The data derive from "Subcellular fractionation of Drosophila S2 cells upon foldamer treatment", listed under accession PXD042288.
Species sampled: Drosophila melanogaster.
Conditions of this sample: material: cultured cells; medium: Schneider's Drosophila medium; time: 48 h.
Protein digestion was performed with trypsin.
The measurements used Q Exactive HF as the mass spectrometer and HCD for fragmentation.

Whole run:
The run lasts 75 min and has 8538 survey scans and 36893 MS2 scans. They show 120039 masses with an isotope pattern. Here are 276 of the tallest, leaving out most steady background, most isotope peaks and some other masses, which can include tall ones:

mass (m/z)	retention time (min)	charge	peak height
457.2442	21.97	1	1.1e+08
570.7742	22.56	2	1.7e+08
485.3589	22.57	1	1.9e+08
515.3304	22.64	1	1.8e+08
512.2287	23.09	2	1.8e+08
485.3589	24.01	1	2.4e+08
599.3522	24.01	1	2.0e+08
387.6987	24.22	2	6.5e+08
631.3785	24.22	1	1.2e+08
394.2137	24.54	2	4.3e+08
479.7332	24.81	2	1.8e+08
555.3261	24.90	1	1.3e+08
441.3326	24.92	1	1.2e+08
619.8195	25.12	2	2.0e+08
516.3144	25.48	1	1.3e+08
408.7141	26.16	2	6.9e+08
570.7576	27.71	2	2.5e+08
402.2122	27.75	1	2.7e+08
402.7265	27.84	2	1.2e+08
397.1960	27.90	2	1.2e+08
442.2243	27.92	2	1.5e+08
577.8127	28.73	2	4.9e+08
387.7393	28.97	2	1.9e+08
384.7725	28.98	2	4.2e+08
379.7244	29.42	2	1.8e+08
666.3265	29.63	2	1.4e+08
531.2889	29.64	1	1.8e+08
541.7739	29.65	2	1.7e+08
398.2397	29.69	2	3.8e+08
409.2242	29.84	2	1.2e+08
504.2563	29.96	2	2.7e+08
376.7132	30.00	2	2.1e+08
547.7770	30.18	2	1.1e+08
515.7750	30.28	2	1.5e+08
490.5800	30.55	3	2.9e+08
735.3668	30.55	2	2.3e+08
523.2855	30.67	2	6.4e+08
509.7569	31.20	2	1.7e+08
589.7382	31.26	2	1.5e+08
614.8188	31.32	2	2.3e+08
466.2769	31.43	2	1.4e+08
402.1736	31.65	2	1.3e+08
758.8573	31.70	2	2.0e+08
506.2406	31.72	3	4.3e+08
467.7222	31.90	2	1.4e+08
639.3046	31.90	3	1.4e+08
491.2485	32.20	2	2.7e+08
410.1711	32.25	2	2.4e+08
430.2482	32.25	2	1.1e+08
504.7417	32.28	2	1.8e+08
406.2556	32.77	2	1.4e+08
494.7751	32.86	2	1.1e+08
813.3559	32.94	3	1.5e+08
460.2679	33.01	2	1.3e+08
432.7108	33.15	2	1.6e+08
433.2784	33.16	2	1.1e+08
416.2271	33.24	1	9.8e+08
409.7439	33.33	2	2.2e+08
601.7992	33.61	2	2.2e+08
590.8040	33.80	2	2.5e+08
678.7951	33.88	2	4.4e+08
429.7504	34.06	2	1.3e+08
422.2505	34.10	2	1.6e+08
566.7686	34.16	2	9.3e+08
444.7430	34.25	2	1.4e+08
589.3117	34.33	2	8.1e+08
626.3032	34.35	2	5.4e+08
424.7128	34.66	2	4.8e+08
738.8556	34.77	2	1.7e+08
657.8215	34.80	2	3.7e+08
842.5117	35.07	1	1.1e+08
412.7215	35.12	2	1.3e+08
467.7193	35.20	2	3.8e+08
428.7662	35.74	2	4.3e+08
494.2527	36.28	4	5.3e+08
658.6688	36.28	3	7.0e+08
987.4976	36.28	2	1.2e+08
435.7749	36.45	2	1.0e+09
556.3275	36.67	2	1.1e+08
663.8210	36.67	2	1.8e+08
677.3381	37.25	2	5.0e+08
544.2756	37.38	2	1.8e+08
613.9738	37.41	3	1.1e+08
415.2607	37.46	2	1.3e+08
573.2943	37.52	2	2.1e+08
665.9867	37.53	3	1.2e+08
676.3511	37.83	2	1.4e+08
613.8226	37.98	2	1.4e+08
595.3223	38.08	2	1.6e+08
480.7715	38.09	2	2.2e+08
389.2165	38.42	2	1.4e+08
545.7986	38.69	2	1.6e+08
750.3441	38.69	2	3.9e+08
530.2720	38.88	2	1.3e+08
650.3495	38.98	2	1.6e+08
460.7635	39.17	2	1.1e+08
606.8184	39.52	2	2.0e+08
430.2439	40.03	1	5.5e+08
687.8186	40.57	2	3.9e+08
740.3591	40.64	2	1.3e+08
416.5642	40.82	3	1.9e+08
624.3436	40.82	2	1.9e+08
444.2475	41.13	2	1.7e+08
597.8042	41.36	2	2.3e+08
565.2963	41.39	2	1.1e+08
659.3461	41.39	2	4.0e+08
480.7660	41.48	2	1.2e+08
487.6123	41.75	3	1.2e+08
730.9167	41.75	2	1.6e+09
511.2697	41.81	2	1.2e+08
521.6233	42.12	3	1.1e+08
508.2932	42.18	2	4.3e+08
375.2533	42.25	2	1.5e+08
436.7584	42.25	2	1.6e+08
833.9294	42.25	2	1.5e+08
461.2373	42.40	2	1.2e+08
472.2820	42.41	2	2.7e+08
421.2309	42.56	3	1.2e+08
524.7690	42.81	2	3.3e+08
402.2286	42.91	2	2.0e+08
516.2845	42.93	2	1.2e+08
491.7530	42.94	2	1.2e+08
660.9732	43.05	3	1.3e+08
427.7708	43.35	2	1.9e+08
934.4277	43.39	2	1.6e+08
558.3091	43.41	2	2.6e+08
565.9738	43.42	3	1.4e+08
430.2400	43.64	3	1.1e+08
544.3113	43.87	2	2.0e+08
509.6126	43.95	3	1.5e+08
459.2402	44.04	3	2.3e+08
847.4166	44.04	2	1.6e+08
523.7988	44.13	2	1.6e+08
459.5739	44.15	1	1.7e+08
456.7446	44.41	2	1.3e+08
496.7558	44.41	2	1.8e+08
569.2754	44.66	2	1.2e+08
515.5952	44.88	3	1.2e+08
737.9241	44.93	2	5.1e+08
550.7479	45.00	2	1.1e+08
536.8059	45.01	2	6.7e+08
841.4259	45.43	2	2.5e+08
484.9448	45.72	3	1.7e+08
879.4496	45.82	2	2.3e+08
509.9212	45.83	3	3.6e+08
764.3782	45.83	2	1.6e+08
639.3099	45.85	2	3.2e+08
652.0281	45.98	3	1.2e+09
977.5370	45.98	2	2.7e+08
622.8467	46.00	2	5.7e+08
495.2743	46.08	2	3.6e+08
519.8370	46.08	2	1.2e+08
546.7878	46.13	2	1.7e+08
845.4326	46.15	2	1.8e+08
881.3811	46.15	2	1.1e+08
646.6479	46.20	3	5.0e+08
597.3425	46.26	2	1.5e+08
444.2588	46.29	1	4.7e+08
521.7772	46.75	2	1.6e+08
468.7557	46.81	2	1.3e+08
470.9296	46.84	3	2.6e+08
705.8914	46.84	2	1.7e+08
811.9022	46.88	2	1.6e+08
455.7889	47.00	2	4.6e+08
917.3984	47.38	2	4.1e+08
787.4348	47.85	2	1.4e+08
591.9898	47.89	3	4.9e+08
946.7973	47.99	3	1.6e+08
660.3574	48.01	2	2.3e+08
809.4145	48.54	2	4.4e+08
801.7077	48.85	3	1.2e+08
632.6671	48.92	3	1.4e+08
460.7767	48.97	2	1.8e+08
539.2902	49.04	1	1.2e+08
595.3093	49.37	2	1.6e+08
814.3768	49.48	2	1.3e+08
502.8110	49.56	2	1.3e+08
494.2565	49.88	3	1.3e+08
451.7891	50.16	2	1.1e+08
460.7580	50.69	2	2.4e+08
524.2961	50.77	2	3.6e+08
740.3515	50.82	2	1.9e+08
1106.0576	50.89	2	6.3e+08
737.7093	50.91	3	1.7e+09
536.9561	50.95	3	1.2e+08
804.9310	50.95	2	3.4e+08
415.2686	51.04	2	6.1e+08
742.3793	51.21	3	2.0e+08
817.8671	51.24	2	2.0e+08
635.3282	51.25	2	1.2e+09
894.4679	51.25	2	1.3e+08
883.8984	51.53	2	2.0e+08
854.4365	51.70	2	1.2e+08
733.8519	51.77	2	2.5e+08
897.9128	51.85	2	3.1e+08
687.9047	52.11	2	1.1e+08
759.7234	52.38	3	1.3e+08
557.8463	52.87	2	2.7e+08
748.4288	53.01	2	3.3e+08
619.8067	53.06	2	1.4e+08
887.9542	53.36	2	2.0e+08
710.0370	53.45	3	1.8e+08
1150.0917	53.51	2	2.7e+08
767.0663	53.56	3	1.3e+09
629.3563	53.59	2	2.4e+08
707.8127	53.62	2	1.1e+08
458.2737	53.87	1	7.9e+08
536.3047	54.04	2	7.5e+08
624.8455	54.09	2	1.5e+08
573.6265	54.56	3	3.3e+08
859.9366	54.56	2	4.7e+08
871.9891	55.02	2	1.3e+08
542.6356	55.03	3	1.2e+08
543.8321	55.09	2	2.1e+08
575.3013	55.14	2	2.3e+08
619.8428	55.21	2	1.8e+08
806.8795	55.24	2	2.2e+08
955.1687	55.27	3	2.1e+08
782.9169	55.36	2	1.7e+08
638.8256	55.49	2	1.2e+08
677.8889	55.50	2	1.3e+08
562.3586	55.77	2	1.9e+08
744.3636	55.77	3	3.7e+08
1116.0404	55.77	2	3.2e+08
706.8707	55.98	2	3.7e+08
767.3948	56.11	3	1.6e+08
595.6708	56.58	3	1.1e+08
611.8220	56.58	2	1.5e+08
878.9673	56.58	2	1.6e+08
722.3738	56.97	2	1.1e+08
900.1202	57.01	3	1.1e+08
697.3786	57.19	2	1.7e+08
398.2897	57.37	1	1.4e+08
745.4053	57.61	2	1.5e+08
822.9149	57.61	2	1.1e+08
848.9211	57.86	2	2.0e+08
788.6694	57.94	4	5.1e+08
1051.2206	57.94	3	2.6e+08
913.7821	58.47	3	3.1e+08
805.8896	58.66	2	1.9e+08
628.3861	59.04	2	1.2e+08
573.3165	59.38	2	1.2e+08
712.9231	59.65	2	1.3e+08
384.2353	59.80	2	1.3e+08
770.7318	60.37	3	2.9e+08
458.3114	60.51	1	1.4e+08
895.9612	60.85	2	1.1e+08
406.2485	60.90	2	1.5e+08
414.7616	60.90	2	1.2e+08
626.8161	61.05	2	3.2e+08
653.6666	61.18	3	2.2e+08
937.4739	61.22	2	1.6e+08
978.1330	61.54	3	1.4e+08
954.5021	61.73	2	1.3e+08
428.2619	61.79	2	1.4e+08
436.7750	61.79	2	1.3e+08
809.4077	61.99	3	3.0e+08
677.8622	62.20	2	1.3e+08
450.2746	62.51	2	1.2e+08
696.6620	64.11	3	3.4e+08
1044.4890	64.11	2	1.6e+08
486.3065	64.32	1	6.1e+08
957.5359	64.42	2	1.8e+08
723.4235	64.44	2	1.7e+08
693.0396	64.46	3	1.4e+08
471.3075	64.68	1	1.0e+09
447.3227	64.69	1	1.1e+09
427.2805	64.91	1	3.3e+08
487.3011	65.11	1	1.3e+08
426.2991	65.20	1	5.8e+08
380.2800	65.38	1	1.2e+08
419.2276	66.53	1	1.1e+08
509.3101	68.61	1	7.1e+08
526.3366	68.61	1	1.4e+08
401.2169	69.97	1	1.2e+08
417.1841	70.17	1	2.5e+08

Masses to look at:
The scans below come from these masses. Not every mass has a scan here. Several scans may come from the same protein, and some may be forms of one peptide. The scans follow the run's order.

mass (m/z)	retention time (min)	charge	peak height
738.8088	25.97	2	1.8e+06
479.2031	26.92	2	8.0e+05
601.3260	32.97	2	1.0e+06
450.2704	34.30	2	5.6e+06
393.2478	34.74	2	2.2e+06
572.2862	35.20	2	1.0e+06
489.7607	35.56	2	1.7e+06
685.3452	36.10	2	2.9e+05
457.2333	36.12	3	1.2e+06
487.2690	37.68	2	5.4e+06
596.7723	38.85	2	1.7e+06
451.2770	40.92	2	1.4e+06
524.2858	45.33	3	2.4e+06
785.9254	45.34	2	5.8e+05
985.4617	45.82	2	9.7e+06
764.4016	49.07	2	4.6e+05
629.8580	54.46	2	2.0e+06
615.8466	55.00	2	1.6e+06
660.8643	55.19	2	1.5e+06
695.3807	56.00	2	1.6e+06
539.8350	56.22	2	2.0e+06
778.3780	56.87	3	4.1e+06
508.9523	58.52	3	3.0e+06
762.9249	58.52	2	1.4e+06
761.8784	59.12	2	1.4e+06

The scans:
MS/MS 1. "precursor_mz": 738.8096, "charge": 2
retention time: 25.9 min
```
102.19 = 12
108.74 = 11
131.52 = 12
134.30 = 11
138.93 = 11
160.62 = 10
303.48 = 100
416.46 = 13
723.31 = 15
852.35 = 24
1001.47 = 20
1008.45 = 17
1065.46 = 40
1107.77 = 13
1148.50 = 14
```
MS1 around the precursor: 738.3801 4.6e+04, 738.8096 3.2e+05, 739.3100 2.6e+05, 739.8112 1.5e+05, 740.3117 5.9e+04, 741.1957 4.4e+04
Fragment matches:
* 1065.46 = y_10
* 852.35 = y_7
* 1008.45 = y_9
* 723.31 = y_6
* 1148.50 = y_11-CH4SO
Sequence: YTM(+15.99)GGVENM(+15.99)ESAR, probable, 90%
Protein: ER membrane protein complex subunit 2 (EMC2B, Q9VEQ2)

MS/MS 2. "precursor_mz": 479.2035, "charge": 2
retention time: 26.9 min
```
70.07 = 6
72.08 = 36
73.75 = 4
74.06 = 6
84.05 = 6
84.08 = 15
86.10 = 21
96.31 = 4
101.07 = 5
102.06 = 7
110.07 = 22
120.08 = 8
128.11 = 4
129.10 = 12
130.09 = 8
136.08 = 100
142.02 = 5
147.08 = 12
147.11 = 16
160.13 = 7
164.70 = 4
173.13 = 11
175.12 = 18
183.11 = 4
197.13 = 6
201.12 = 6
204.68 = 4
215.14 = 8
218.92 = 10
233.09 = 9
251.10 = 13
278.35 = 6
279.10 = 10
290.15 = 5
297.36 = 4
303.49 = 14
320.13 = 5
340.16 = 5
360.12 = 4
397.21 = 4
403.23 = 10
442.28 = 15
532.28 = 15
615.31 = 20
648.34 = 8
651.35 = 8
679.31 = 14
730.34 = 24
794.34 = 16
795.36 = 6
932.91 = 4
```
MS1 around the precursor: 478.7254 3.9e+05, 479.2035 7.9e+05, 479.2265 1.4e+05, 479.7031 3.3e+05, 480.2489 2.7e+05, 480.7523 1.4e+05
Fragment matches:
* 136.08 = immonium Y
* 730.34 = y_6-CH4SO
* 86.10 = immonium L/I
* 615.31 = y_5-CH4SO
* 175.12 = y_1
* 794.34 = y_6
* 532.28 = y_4
* 679.31 = y_5
* 251.10 = a_2
* 279.10 = b_2
* 403.23 = y_3
* 102.06 = immonium E
* 84.05 = immonium E-H2O
* 340.16 = y_5^2
* 290.15 = y_2
Sequence: YDM(+15.99)EIDR, confident, 99%
Protein: FI15955p1 (Dmel\CG11882, Q9VAN8)

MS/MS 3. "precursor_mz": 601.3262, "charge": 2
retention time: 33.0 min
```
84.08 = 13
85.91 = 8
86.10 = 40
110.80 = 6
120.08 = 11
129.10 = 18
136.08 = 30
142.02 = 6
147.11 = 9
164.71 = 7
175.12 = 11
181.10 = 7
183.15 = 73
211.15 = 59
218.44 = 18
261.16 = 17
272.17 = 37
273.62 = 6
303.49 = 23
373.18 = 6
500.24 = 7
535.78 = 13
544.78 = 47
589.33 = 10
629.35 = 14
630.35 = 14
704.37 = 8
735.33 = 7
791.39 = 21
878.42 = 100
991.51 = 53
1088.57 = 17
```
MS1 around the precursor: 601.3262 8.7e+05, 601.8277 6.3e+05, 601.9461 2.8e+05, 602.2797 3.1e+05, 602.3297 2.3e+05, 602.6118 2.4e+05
Fragment matches:
* 878.42 = y_8
* 183.15 = a_2
* 211.15 = b_2
* 991.51 = y_9
* 544.78 = y_10^2
* 86.10 = immonium L/I
* 791.39 = y_7
* 129.10 = y_1-H2O
* 261.16 = y_2
* 1088.57 = y_10
* 84.08 = immonium K-NH3
* 535.78 = y_10-H2O^2
* 589.33 = y_5
* 147.11 = y_1
* 500.24 = internal-PLSSD
Sequence: LPLSSDTQVNK, confident, 99%
Protein: CCR4-NOT transcription complex subunit 3 (Not3, Q7K126)

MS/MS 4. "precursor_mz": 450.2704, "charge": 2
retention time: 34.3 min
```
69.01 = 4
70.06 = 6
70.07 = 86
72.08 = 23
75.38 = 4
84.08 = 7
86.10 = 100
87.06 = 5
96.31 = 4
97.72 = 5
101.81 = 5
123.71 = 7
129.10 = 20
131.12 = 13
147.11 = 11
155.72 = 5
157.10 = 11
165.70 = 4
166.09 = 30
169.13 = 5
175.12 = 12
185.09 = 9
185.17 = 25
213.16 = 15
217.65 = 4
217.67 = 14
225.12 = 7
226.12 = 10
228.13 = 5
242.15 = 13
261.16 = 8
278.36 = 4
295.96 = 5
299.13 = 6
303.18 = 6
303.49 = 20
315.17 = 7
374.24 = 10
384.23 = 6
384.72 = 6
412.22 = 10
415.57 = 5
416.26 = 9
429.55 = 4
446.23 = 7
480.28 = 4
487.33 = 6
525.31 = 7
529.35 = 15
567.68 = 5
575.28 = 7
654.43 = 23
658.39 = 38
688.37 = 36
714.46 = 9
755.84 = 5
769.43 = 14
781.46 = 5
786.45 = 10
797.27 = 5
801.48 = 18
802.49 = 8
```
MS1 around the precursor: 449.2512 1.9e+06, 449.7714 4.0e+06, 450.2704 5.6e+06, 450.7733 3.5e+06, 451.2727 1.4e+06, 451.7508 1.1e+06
Fragment matches:
* 86.10 = immonium L/I
* 658.39 = y_5
* 529.35 = y_4
* 769.43 = y_6-NH3
* 242.15 = b_2
* 175.12 = y_1
* 786.45 = y_6
* 416.26 = y_3
* 225.12 = b_2-NH3
* 303.18 = y_2
* 384.72 = y_6-H2O^2
Sequence: IQELLQR, confident, 99%
Protein: FI15955p1 (Dmel\CG11882, Q9VAN8)

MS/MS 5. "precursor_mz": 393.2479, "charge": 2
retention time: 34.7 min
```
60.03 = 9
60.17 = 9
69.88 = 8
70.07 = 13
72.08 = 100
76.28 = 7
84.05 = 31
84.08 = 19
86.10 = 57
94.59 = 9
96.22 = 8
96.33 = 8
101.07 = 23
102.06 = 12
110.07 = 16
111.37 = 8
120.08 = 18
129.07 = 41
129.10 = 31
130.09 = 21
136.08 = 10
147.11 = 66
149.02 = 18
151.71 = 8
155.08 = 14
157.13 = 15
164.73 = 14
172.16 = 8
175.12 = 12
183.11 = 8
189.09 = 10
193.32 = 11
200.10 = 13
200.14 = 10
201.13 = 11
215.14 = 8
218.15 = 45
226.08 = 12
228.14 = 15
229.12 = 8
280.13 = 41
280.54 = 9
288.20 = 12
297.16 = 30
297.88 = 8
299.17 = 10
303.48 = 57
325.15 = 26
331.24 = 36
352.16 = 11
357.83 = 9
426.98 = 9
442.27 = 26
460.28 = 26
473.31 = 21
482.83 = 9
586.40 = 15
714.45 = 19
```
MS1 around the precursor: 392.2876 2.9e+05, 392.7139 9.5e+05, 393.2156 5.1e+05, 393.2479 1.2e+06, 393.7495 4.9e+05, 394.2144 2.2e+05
Fragment matches:
* 72.08 = immonium V
* 147.11 = y_1
* 86.10 = immonium L/I
* 129.07 = b_2
* 129.10 = y_1-H2O
* 101.07 = a_2
* 473.31 = y_4
* 130.09 = y_1-NH3
* 84.08 = immonium K-NH3
* 714.45 = y_7
* 586.40 = y_5
* 200.10 = b_3
* 299.17 = internal-ALN
Sequence: AGALNLVK, probable, 95%
Protein: Ribonuclease Z, mitochondrial (RNaseZ, Q8MKW7)

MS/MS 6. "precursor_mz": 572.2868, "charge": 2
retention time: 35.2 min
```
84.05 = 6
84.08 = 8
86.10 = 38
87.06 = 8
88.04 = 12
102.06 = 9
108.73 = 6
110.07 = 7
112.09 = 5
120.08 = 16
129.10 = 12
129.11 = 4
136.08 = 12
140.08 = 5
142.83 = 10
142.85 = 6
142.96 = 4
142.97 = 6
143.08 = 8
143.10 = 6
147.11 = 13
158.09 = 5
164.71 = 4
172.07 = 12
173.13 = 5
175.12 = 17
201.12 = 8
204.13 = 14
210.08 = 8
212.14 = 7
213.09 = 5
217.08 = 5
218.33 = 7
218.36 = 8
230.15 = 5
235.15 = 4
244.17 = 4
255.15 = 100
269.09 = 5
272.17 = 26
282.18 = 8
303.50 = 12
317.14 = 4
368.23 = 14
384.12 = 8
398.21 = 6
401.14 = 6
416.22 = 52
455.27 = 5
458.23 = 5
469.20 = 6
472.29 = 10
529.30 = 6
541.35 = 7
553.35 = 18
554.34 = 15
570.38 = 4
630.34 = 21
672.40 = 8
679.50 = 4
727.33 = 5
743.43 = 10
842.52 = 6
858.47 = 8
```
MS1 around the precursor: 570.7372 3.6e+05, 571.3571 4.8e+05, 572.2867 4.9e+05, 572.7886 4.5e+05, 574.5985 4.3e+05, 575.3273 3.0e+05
Fragment matches:
* 416.22 = y_4
* 86.10 = immonium L/I
* 630.34 = y_6
* 204.13 = y_2
* 147.11 = y_1
* 129.10 = y_1-H2O
* 172.07 = b_2
* 88.04 = immonium D
* 743.43 = y_7
* 87.06 = a_1
* 384.12 = b_4-NH3
* 84.08 = immonium K-NH3
* 398.21 = y_4-H2O
* 401.14 = b_4
* 529.30 = y_5
* 269.09 = b_3-NH3
Sequence: NGNDITLPDGK, confident, 99%
Protein: Ribonuclease Z, mitochondrial (RNaseZ, Q8MKW7)

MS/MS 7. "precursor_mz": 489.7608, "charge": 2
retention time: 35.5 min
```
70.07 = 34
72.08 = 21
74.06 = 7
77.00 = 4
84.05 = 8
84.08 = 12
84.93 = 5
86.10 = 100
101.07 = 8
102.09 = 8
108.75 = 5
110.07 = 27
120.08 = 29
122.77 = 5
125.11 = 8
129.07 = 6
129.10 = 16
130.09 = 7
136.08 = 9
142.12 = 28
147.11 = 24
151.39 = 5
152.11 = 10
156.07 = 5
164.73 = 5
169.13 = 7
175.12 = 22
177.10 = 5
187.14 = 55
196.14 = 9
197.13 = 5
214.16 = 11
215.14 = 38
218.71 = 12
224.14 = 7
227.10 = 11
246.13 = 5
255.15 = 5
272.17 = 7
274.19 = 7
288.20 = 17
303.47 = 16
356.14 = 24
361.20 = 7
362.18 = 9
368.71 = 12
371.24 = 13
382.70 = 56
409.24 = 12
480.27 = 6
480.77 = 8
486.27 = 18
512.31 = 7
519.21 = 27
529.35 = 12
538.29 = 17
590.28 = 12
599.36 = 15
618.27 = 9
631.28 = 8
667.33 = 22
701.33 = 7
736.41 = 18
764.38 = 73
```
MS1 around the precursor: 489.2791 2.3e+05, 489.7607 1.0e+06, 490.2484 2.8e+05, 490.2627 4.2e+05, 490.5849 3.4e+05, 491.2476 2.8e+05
Fragment matches:
* 86.10 = immonium L/I
* 764.38 = y_6
* 382.70 = y_6^2
* 187.14 = a_2
* 215.14 = b_2
* 70.07 = immonium P
* 519.21 = internal-PEEY
* 356.14 = internal-PEE
* 147.11 = y_1
* 667.33 = y_5
* 72.08 = immonium V
* 538.29 = y_4
* 129.10 = y_1-H2O
* 84.08 = immonium K-NH3
* 409.24 = y_3
* 227.10 = internal-PE
* 136.08 = immonium Y
* 618.27 = internal-PEEYV
* 84.05 = immonium E-H2O
* 130.09 = y_1-NH3
* 74.06 = immonium T
* 197.13 = b_2-H2O
Sequence: LTPEEYVK, confident, 98%
Protein: Ribonuclease Z, mitochondrial (RNaseZ, Q8MKW7)

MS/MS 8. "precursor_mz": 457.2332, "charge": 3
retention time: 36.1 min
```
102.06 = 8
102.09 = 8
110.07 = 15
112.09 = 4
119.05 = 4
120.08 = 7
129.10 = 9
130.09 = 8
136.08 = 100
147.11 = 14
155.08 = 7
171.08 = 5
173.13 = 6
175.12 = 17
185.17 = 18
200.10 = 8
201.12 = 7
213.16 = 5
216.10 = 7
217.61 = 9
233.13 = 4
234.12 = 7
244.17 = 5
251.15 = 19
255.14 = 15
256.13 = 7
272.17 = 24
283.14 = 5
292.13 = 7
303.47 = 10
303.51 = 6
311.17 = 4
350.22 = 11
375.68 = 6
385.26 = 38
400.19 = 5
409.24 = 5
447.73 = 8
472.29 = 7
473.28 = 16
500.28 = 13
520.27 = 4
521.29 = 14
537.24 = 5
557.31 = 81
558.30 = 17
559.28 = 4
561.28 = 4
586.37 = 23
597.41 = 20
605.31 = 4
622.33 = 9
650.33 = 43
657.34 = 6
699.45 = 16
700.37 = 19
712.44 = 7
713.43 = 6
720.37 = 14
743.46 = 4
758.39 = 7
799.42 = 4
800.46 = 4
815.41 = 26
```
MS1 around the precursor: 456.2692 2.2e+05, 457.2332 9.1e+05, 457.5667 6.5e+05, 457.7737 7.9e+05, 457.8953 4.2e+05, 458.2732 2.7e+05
Fragment matches:
* 136.08 = immonium Y
* 557.31 = y_5
* 650.33 = b_6
* 385.26 = y_3
* 272.17 = y_2
* 251.15 = b_2
* 175.12 = y_1
* 110.07 = immonium H
* 255.14 = y_2-NH3
* 521.29 = b_5
* 720.37 = y_6
* 500.28 = y_4
* 350.22 = b_3
* 622.33 = a_6
* 102.06 = immonium E
* 400.19 = internal-VGNE
* 112.09 = immonium R-NH3
Sequence: IHVGNEYGDIPR, confident, 99%
Protein: U6 snRNA-associated Sm-like protein LSm1 (CG4279, Q4V6R8)

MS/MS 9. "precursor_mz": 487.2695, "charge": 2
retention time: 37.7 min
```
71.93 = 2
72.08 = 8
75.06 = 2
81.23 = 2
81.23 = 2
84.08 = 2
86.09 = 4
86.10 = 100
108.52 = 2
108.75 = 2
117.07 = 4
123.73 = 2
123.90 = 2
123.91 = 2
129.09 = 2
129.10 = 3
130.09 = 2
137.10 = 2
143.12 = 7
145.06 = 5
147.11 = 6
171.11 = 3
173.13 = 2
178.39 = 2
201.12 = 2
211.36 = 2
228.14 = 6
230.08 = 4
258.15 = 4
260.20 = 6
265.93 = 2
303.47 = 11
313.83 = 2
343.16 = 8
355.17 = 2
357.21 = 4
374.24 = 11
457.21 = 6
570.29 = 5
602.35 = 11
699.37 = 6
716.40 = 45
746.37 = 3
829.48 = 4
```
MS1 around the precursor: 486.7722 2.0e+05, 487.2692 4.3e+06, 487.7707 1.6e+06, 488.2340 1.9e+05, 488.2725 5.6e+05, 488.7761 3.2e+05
Fragment matches:
* 86.10 = immonium L/I
* 716.40 = y_6
* 374.24 = y_3
* 602.35 = y_5
* 343.16 = internal-IND
* 143.12 = internal-GI-CO
* 457.21 = internal-NDIN
* 147.11 = y_1
* 228.14 = internal-IN
* 260.20 = y_2
* 699.37 = y_6-NH3
* 145.06 = b_2
* 258.15 = b_3
* 357.21 = y_3-NH3
* 117.07 = a_2
* 230.08 = internal-ND
* 829.48 = y_7
* 129.10 = y_1-H2O
* 171.11 = internal-GI
* 84.08 = immonium K-NH3
* 130.09 = y_1-NH3
Sequence: SGINDINLK, confident, 99%
Protein: FI15955p1 (Dmel\CG11882, Q9VAN8)

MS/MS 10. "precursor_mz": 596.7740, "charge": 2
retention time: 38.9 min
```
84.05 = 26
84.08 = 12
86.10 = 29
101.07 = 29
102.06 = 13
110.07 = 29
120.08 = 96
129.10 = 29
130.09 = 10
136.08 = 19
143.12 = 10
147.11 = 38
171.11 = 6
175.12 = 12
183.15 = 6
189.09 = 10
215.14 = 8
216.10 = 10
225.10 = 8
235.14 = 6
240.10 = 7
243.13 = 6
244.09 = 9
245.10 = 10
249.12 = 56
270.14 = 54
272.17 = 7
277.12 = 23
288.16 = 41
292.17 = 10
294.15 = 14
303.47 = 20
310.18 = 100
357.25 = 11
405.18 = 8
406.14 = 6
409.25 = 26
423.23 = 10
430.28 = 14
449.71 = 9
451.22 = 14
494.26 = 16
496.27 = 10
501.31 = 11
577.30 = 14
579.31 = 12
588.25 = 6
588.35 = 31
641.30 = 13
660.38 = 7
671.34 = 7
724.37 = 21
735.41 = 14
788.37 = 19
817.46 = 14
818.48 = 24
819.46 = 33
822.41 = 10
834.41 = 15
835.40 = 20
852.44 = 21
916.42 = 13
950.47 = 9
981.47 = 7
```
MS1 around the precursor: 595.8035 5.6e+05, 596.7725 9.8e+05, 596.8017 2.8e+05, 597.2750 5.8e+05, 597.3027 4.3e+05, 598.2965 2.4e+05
Fragment matches:
* 120.08 = immonium F
* 249.12 = a_2
* 147.11 = y_1
* 101.07 = immonium Q
* 129.10 = y_1-H2O
* 86.10 = immonium L/I
* 84.05 = immonium E-H2O
* 277.12 = b_2
* 724.37 = y_6-CH4SO
* 835.40 = b_7-CH4SO
* 788.37 = y_6
* 494.26 = y_4
* 294.15 = y_2
* 577.30 = y_5-CH4SO
* 916.42 = y_7
* 102.06 = immonium E
* 641.30 = y_5
* 84.08 = immonium K-NH3
* 130.09 = y_1-NH3
* 449.71 = y_7-H2O^2
* 405.18 = b_3
* 981.47 = y_8-CH4SO
* 588.25 = p-NH3^2
Sequence: FEQFM(+15.99)SLM(+15.99)K, confident, 99%
Protein: FI15955p1 (Dmel\CG11882, Q9VAN8)

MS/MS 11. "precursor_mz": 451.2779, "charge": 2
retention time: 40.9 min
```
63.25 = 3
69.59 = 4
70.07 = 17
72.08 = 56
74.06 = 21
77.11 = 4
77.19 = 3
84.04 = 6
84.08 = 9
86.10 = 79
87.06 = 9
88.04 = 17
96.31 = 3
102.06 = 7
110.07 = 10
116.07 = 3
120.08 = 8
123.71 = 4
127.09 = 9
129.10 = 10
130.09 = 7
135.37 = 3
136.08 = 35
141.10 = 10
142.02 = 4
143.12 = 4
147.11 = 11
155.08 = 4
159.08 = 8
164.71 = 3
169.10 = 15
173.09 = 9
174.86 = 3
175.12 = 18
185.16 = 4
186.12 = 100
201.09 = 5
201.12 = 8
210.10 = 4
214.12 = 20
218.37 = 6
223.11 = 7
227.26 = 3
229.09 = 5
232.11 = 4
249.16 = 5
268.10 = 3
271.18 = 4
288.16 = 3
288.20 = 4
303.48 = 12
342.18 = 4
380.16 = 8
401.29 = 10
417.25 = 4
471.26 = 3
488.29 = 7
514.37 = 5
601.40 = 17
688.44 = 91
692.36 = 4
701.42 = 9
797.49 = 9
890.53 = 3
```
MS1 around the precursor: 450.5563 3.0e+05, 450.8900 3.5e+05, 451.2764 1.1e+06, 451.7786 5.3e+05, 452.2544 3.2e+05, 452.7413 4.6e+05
Fragment matches:
* 186.12 = a_2
* 688.44 = y_6
* 86.10 = immonium L/I
* 72.08 = immonium V
* 214.12 = b_2
* 175.12 = y_1
* 601.40 = y_5
* 401.29 = y_3
* 87.06 = a_1
* 201.12 = internal-SI
* 514.37 = y_4
* 271.18 = y_2-NH3
* 288.20 = y_2
* 288.16 = internal-SSI
Sequence: NVSSILIR, confident, 99%
Protein: Ribonuclease Z, mitochondrial (RNaseZ, Q8MKW7)

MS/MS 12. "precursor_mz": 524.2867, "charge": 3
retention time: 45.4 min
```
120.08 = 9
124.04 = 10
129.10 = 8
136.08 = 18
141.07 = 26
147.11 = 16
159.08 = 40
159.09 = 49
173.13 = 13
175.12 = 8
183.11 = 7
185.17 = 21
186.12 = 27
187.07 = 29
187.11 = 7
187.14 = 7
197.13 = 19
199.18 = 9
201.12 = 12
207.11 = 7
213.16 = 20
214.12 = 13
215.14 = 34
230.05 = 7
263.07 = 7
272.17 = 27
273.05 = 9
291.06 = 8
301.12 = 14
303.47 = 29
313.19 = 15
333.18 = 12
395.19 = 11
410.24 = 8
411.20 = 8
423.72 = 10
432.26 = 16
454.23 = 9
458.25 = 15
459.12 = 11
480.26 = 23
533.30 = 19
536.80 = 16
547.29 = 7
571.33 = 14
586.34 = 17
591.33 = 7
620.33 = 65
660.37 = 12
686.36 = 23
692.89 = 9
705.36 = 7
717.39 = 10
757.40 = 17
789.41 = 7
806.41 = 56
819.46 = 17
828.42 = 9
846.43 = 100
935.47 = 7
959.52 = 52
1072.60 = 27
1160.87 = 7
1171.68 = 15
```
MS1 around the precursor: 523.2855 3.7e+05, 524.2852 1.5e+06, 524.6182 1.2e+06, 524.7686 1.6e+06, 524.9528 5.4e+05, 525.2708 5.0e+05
Fragment matches:
* 846.43 = y_7
* 959.52 = y_8
* 159.08 = a_2
* 187.07 = b_2
* 1072.60 = y_9
* 480.26 = y_8^2
* 586.34 = y_10^2
* 147.11 = y_1
* 536.80 = y_9^2
* 432.26 = y_3
* 1171.68 = y_10
* 313.19 = internal-NVV
* 301.12 = b_3
* 660.37 = y_5
* 423.72 = y_7^2
* 828.42 = y_7-H2O
* 692.89 = y_12^2
* 129.10 = y_1-H2O
* 789.41 = y_6
* 547.29 = y_4
Sequence: GENVVLLGEIDREK, confident, 99%
Protein: U6 snRNA-associated Sm-like protein LSm1 (CG4279, Q4V6R8)

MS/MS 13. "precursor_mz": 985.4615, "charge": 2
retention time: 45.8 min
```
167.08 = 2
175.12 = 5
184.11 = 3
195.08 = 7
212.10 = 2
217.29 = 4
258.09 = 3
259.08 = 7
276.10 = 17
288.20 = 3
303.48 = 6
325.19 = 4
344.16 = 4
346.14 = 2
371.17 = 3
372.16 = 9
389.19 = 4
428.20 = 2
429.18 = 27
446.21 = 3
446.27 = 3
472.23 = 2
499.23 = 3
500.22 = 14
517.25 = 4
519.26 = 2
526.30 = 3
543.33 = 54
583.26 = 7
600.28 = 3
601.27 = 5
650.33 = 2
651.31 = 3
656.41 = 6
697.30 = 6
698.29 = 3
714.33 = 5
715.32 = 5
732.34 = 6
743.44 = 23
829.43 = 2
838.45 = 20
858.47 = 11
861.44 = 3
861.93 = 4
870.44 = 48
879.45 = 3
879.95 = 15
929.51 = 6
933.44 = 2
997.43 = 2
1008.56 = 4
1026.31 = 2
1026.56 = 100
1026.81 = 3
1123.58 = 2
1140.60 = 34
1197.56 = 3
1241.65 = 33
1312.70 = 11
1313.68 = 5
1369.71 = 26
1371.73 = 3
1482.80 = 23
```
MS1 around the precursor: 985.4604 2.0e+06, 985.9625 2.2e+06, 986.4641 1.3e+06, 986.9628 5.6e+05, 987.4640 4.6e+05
Fragment matches: nothing assigned
Sequence: none found

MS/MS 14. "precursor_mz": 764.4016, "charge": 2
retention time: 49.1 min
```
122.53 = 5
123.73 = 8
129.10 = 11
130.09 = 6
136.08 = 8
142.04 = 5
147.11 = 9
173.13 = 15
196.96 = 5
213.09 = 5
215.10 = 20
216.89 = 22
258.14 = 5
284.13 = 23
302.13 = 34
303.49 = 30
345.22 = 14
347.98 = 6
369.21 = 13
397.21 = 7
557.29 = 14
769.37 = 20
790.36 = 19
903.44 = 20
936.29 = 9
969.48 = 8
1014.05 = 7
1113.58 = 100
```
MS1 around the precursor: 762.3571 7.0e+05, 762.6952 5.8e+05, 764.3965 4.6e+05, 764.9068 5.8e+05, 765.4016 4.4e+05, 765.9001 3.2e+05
Fragment matches:
* 1113.58 = y_10
* 302.13 = b_3
* 284.13 = b_3-H2O
* 215.10 = b_2
* 903.44 = y_8
* 790.36 = y_7
* 557.29 = y_10^2
* 345.22 = y_3
* 129.10 = y_1-H2O
* 147.11 = y_1
* 397.21 = b_4-H2O
* 130.09 = y_1-NH3
* 213.09 = internal-DP
Sequence: VDSLPLINSEDPTK, confident, 99%
Protein: Ribonuclease Z, mitochondrial (RNaseZ, Q8MKW7)

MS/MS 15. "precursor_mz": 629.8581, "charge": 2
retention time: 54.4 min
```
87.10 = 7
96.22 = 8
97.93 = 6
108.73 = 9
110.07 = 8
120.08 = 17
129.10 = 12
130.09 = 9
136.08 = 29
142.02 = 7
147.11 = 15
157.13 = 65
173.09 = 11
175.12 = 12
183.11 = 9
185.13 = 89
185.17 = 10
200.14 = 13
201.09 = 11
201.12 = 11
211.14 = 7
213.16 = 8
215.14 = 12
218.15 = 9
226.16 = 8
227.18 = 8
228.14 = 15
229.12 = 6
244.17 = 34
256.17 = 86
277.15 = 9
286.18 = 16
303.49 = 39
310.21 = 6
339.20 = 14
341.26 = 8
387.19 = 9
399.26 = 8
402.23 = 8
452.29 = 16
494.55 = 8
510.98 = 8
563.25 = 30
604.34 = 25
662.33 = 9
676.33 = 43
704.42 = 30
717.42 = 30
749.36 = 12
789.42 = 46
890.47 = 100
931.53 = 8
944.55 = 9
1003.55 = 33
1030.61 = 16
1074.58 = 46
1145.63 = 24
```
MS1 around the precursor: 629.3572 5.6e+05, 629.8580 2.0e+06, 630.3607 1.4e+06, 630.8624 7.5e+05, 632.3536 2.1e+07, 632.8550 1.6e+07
Fragment matches:
* 890.47 = y_8
* 185.13 = b_2
* 256.17 = b_3
* 157.13 = a_2
* 789.42 = y_7
* 1074.58 = y_10
* 244.17 = y_2
* 1003.55 = y_9
* 563.25 = y_5
* 1145.63 = y_11
* 452.29 = b_5-H2O
* 286.18 = internal-ALT
* 147.11 = y_1
* 129.10 = y_1-H2O
* 215.14 = internal-LT
* 130.09 = y_1-NH3
* 399.26 = internal-ALTL
* 226.16 = y_2-H2O
* 402.23 = y_4
* 227.18 = internal-LI
Sequence: IAALTLIC[+58.0055]SAPK, probable, 90%
Protein: FI15955p1 (Dmel\CG11882, Q9VAN8)

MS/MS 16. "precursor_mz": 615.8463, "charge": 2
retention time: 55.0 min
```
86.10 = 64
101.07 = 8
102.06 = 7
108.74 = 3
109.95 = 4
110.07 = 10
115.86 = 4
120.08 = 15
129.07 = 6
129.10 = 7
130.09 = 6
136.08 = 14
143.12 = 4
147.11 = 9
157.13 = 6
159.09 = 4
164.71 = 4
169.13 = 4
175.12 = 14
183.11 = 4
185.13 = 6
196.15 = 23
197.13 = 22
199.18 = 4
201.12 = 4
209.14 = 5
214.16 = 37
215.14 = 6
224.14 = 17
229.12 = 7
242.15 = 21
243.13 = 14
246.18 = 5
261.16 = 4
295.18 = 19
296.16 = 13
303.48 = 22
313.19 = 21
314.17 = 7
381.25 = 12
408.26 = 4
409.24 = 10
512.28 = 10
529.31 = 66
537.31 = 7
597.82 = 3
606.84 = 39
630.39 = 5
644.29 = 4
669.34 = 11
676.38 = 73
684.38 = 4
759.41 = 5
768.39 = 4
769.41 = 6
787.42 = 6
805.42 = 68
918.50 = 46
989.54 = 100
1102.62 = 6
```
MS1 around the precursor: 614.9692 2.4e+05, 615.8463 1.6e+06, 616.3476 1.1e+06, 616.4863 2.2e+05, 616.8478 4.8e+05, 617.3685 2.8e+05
Fragment matches:
* 989.54 = y_9
* 676.38 = y_6
* 805.42 = y_7
* 529.31 = y_5
* 86.10 = immonium L/I
* 918.50 = y_8
* 606.84 = p-H2O^2
* 214.16 = a_2
* 242.15 = b_2
* 313.19 = b_3
* 295.18 = b_3-H2O
* 224.14 = b_2-H2O
* 120.08 = immonium F
* 175.12 = y_1
* 243.13 = internal-LE
* 296.16 = b_3-NH3
* 409.24 = b_4-NH3
* 512.28 = y_5-NH3
* 101.07 = a_1
* 314.17 = internal-ALE
* 537.31 = b_5-H2O
* 102.06 = immonium E
* 215.14 = internal-LE-CO
* 787.42 = y_7-H2O
* 157.13 = internal-LA-CO
* 185.13 = internal-LA
* 1102.62 = y_10
* 684.38 = b_6-H2O
* 408.26 = b_4-H2O
* 183.11 = internal-SL-H2O
* 201.12 = internal-SL
Sequence: QLALEFPGSLR, confident, 99%
Protein: ER membrane protein complex subunit 2 (EMC2B, Q9VEQ2)

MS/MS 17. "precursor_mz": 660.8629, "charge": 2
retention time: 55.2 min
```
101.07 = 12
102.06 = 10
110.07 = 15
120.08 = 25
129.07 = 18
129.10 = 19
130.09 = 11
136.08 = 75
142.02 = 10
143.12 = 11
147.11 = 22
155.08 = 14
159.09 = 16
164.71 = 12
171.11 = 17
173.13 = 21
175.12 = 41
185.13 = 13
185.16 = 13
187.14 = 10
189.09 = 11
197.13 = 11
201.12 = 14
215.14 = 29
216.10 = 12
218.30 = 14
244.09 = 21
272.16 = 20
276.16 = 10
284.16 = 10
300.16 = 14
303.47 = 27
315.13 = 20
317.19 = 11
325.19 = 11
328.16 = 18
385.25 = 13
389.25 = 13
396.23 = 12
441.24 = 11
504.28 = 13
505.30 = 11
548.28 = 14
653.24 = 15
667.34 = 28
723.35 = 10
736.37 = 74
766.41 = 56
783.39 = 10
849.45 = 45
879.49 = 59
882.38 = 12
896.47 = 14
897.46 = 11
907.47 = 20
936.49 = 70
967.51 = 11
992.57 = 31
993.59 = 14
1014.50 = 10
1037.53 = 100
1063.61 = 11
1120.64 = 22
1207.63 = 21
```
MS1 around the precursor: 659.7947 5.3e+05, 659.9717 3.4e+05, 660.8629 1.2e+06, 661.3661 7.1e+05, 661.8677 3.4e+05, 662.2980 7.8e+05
Fragment matches:
* 1037.53 = y_9
* 736.37 = y_6
* 936.49 = y_8
* 849.45 = y_7
* 175.12 = y_1
* 1207.63 = y_11
* 272.16 = internal-GIT
* 171.11 = b_2
* 548.28 = y_4
* 385.25 = b_4
* 143.12 = a_2
Sequence: LGITSISTC[+58.0055]LVR, probable, 90%
Protein: Ribonuclease Z, mitochondrial (RNaseZ, Q8MKW7)
Probably co-isolated: GAAGALLVYDITR (2+, m/z 660.37): b_2 129.07, b_5 328.16, y_3 389.25, b_6 441.24, y_6 766.41, y_7 879.49, y_8 992.57, y_9 1063.61, y_10 1120.64

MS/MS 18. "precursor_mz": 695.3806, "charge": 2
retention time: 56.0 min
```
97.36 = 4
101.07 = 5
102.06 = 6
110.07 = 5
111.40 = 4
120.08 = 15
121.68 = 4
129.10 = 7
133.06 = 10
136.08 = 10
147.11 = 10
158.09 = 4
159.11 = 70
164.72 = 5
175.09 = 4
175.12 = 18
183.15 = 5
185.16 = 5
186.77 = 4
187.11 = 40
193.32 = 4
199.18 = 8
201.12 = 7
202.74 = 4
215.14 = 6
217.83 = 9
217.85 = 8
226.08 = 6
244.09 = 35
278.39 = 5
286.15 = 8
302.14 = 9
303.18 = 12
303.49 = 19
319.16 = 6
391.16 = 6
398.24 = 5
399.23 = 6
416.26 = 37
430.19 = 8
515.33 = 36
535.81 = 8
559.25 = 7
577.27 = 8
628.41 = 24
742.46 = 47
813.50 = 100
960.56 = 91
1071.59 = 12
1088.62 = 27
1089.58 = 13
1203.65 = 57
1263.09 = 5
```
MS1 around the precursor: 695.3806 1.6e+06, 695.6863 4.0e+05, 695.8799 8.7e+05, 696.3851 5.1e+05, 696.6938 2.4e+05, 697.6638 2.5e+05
Fragment matches:
* 813.50 = y_7
* 960.56 = y_8
* 159.11 = a_2
* 1203.65 = y_10
* 742.46 = y_6
* 187.11 = b_2
* 416.26 = y_3
* 515.33 = y_4
* 244.09 = internal-DQ
* 1088.62 = y_9
* 628.41 = y_5
* 175.12 = y_1
* 120.08 = immonium F
* 1071.59 = y_9-NH3
* 303.18 = y_2
* 302.14 = b_3
* 577.27 = b_5
* 430.19 = b_4
* 286.15 = y_2-NH3
* 559.25 = b_5-H2O
* 391.16 = internal-DQF
* 399.23 = y_3-NH3
* 101.07 = immonium Q
* 398.24 = internal-ANLV
* 158.09 = y_1-NH3
Sequence: SVDQFANLVLQR, confident, 99%
Protein: U6 snRNA-associated Sm-like protein LSm1 (CG4279, Q4V6R8)

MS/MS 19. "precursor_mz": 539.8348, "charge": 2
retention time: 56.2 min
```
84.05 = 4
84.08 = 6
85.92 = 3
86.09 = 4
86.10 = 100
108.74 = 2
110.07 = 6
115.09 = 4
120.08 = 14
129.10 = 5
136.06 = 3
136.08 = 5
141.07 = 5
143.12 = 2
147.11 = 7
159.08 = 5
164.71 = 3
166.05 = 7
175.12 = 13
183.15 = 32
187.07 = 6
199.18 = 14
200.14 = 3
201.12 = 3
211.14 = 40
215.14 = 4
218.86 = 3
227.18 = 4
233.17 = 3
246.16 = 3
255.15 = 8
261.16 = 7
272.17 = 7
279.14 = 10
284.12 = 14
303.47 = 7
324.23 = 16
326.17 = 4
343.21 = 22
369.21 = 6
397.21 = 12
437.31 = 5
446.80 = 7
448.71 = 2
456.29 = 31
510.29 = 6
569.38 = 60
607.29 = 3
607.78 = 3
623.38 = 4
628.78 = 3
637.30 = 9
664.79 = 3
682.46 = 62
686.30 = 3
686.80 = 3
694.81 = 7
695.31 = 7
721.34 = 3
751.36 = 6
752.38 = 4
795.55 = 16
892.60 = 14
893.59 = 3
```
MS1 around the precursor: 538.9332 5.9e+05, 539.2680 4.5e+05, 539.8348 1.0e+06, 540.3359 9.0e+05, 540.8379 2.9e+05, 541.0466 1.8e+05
Fragment matches:
* 86.10 = immonium L/I
* 682.46 = y_6
* 569.38 = y_5
* 211.14 = internal-PL
* 183.15 = internal-PL-CO
* 456.29 = y_4
* 343.21 = y_3
* 324.23 = internal-PLI
* 795.55 = y_7
* 284.12 = b_3
* 199.18 = internal-LI-CO
* 892.60 = y_8
* 175.12 = y_1
* 397.21 = b_4
* 255.15 = y_2-NH3
* 272.17 = y_2
* 446.80 = y_8^2
* 369.21 = a_4
* 510.29 = b_5
* 187.07 = b_2
* 437.31 = internal-PLIL
* 159.08 = a_2
* 227.18 = internal-LI
* 326.17 = internal-DPL
* 623.38 = b_6
Sequence: ADPLILLAPR, confident, 99%
Protein: Ribonuclease Z, mitochondrial (RNaseZ, Q8MKW7)

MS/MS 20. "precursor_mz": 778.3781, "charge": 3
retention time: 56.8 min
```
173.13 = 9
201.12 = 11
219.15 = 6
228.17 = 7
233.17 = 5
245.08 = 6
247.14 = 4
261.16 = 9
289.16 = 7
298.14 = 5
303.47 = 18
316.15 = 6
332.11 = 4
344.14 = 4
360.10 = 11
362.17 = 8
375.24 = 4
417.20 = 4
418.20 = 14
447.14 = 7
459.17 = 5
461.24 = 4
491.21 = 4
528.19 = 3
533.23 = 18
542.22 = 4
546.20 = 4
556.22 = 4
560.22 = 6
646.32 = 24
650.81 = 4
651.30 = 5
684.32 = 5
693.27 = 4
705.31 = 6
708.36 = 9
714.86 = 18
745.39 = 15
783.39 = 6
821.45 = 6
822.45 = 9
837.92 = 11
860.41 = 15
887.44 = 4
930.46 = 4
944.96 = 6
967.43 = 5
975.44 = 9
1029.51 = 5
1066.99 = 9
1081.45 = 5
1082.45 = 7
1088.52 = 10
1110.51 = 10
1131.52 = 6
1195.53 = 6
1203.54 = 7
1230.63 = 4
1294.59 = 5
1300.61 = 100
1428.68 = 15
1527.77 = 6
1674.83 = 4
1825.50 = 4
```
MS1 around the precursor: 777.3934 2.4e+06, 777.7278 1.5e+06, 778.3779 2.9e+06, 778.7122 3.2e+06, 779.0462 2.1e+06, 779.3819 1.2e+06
Fragment matches:
* 1300.61 = y_11
* 646.32 = y_5
* 533.23 = y_4
* 714.86 = y_12^2
* 860.41 = y_7
* 745.39 = y_6
* 1428.68 = y_12
* 418.20 = y_3
* 201.12 = b_2
* 360.10 = internal-DED
* 837.92 = y_14^2
* 1088.52 = y_9
* 1110.51 = y_19^2
* 975.44 = y_8
* 173.13 = a_2
* 1066.99 = y_18^2
* 362.17 = internal-DVF
* 447.14 = internal-SDED
* 1203.54 = y_10
* 289.16 = y_2
* 228.17 = internal-VK
* 1527.77 = y_13
* 560.22 = b_5
* 944.96 = y_16^2
* 245.08 = internal-DE
* 316.15 = b_3
* 219.15 = internal-VF-CO
* 651.30 = y_11^2 iso1
* 298.14 = b_3-H2O
* 459.17 = internal-DEDV
* 1674.83 = y_14
* 461.24 = internal-DVFV
* 650.81 = y_11^2
* 375.24 = internal-FVK
* 247.14 = internal-VF
* 491.21 = internal-EDVF
* 344.14 = internal-EDV
Sequence: LSDEDVFVKPDLDDVIDENR, confident, 99%
Protein: FI15955p1 (Dmel\CG11882, Q9VAN8)

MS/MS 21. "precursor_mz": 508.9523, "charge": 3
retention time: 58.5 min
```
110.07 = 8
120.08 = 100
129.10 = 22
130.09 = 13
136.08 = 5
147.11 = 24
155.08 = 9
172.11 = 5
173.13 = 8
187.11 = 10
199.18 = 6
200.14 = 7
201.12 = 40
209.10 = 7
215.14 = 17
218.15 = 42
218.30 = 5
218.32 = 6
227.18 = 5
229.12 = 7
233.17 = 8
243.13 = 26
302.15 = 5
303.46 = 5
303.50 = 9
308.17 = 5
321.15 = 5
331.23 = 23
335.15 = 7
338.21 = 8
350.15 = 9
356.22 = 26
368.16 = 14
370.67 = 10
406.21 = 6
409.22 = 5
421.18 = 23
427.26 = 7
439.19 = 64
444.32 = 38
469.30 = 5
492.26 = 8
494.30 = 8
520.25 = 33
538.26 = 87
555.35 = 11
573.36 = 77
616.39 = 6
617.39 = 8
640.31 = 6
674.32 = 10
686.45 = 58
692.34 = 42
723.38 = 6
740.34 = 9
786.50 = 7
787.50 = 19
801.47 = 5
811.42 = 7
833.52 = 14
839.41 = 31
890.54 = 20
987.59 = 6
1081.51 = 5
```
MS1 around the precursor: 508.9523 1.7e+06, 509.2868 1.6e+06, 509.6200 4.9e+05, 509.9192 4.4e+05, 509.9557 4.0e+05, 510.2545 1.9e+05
Fragment matches:
* 120.08 = immonium F
* 538.26 = b_5
* 573.36 = y_5
* 439.19 = b_4
* 686.45 = y_6
* 692.34 = b_7
* 218.15 = y_2
* 201.12 = y_2-NH3
* 444.32 = y_4
* 520.25 = b_5-H2O
* 839.41 = b_8
* 243.13 = internal-LE
* 356.22 = internal-LEL
* 147.11 = y_1
* 331.23 = y_3
* 421.18 = b_4-H2O
* 129.10 = y_1-H2O
* 890.54 = y_8
* 215.14 = internal-LE-CO
* 833.52 = y_7
* 368.16 = b_3
* 130.09 = y_1-NH3
* 555.35 = y_5-H2O
* 674.32 = b_7-H2O
* 155.08 = internal-PG
* 350.15 = b_3-H2O
* 338.21 = internal-LEL-H2O
* 494.30 = y_9^2
* 110.07 = immonium H
* 200.14 = y_2-H2O
* 427.26 = internal-ELLA
* 811.42 = a_8
* 209.10 = internal-HA
* 199.18 = internal-LL-CO
* 987.59 = y_9
* 308.17 = internal-HAV
* 469.30 = internal-LELL
* 302.15 = internal-PGF
* 227.18 = internal-LL
* 409.22 = internal-THAV
Sequence: ETHAVPGFLELLAK, confident, 99%
Protein: Ribonuclease Z, mitochondrial (RNaseZ, Q8MKW7)

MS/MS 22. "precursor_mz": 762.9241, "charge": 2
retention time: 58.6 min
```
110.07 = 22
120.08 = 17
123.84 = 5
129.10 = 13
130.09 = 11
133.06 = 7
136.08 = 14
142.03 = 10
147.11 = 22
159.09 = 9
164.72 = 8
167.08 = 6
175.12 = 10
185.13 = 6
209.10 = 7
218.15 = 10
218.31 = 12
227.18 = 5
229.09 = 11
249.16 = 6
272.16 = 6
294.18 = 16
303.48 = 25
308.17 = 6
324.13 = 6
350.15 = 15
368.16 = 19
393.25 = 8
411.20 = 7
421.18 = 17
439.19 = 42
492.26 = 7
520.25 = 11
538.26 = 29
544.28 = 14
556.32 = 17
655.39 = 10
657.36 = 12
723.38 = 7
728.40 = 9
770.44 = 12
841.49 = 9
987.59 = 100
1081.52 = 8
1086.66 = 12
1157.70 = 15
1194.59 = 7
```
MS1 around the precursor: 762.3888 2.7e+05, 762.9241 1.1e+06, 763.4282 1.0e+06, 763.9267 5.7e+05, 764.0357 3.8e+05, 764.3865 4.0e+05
The same neutral mass as scan 21, in a different charge state and at about the same time. The peaks in common include that scan's b_3, b_4, b_5, y_1, y_2 and y_9.
Fragment matches:
* 987.59 = y_9
* 439.19 = b_4
* 538.26 = b_5
* 147.11 = y_1
* 110.07 = immonium H
* 368.16 = b_3
* 120.08 = immonium F
* 421.18 = b_4-H2O
* 350.15 = b_3-H2O
* 1157.70 = y_11
* 544.28 = internal-PGFLE
* 129.10 = y_1-H2O
* 657.36 = internal-PGFLEL
* 1086.66 = y_10
* 130.09 = y_1-NH3
* 520.25 = b_5-H2O
* 218.15 = y_2
* 209.10 = internal-HA
* 411.20 = b_8-H2O^2
* 185.13 = internal-LA
* 308.17 = internal-HAV
* 227.18 = internal-LL
Sequence: ETHAVPGFLELLAK, probable, 90%
Protein: Ribonuclease Z, mitochondrial (RNaseZ, Q8MKW7)

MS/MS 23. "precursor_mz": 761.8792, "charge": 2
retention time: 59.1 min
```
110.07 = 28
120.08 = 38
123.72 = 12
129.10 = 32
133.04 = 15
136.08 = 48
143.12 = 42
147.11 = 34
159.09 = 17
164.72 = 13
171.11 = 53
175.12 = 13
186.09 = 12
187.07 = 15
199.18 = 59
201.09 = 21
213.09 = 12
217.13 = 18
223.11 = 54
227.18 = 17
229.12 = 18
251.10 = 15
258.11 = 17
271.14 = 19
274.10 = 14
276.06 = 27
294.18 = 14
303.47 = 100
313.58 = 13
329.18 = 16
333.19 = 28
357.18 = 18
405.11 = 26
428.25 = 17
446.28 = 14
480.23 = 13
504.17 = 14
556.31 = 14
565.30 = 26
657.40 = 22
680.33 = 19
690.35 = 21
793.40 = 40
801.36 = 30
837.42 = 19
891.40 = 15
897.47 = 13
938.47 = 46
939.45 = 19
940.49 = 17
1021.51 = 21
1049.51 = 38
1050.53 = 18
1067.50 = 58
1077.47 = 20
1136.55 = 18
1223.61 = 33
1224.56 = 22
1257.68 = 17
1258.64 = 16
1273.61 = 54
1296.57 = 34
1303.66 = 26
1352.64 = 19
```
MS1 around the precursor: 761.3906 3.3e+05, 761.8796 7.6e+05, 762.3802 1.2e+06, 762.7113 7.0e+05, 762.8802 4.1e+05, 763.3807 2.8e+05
Fragment matches:
* 1067.50 = y_8
* 171.11 = b_2
* 938.47 = y_7
* 143.12 = a_2
* 1049.51 = y_8-H2O
* 120.08 = immonium F
* 147.11 = y_1
* 1223.61 = y_10
* 129.10 = y_1-H2O
* 333.19 = y_2
* 690.35 = y_5
* 1077.47 = b_10
* 837.42 = y_6
* 1352.64 = y_11
* 357.18 = b_4
* 159.09 = immonium W
* 258.11 = internal-AEG
* 329.18 = a_4
* 446.28 = y_3
Sequence: VAEGVETFEDIWK, confident, 99%
Protein: CCR4-NOT transcription complex subunit 3 (Not3, Q7K126)

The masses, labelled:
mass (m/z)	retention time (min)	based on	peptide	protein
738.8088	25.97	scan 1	YTM(+15.99)GGVENM(+15.99)ESAR	EMC2B
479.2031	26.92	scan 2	YDM(+15.99)EIDR	FI15955p1 (Q9VAN8)
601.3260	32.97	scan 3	LPLSSDTQVNK	Not3
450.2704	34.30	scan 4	IQELLQR	FI15955p1 (Q9VAN8)
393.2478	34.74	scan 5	AGALNLVK	RNaseZ
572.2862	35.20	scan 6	NGNDITLPDGK	RNaseZ
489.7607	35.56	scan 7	LTPEEYVK	RNaseZ
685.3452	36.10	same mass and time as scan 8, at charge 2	IHVGNEYGDIPR	U6 snRNA-associated Sm-like protein LSm1 (Q4V6R8)
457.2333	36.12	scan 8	IHVGNEYGDIPR	U6 snRNA-associated Sm-like protein LSm1 (Q4V6R8)
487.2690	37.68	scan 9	SGINDINLK	FI15955p1 (Q9VAN8)
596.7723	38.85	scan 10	FEQFM(+15.99)SLM(+15.99)K	FI15955p1 (Q9VAN8)
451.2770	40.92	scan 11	NVSSILIR	RNaseZ
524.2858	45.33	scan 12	GENVVLLGEIDREK	U6 snRNA-associated Sm-like protein LSm1 (Q4V6R8)
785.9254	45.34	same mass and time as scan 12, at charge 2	GENVVLLGEIDREK	U6 snRNA-associated Sm-like protein LSm1 (Q4V6R8)
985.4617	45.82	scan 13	unlabelled	-
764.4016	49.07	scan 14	VDSLPLINSEDPTK	RNaseZ
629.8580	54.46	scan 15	IAALTLIC[+58.0055]SAPK	FI15955p1 (Q9VAN8)
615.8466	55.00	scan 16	QLALEFPGSLR	EMC2B
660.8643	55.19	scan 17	LGITSISTC[+58.0055]LVR	RNaseZ
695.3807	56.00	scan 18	SVDQFANLVLQR	U6 snRNA-associated Sm-like protein LSm1 (Q4V6R8)
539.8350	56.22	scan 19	ADPLILLAPR	RNaseZ
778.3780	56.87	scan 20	LSDEDVFVKPDLDDVIDENR	FI15955p1 (Q9VAN8)
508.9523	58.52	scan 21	ETHAVPGFLELLAK	RNaseZ
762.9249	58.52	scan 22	ETHAVPGFLELLAK	RNaseZ
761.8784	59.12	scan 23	VAEGVETFEDIWK	Not3

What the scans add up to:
- Scans 1 and 16: 2 peptides of ER membrane protein complex subunit 2 (EMC2B, Q9VEQ2). These scans cover residues 76-86 and 198-210 of its 282 residues.
- Scans 2, 4, 9, 10, 15 and 20: 6 peptides of FI15955p1 (Dmel\CG11882, Q9VAN8). These scans cover residues 27-46, 73-84, 118-133, 170-176 and 191-199 of its 263 residues.
- Scans 3 and 23: 2 peptides of CCR4-NOT transcription complex subunit 3 (Not3, Q7K126). These scans cover residues 18-30 and 379-389 of its 844 residues.
- Scans 5, 6, 7, 11, 14, 17, 19, 21 and 22: 8 peptides of Ribonuclease Z, mitochondrial (RNaseZ, Q8MKW7). These scans cover residues 181-194, 207-214, 231-241, 418-439, 472-479, 544-553 and 594-605 of its 766 residues.
- Scans 8, 12 and 18: 3 peptides of U6 snRNA-associated Sm-like protein LSm1 (CG4279, Q4V6R8). These scans cover residues 37-48, 53-64 and 71-84 of its 137 residues.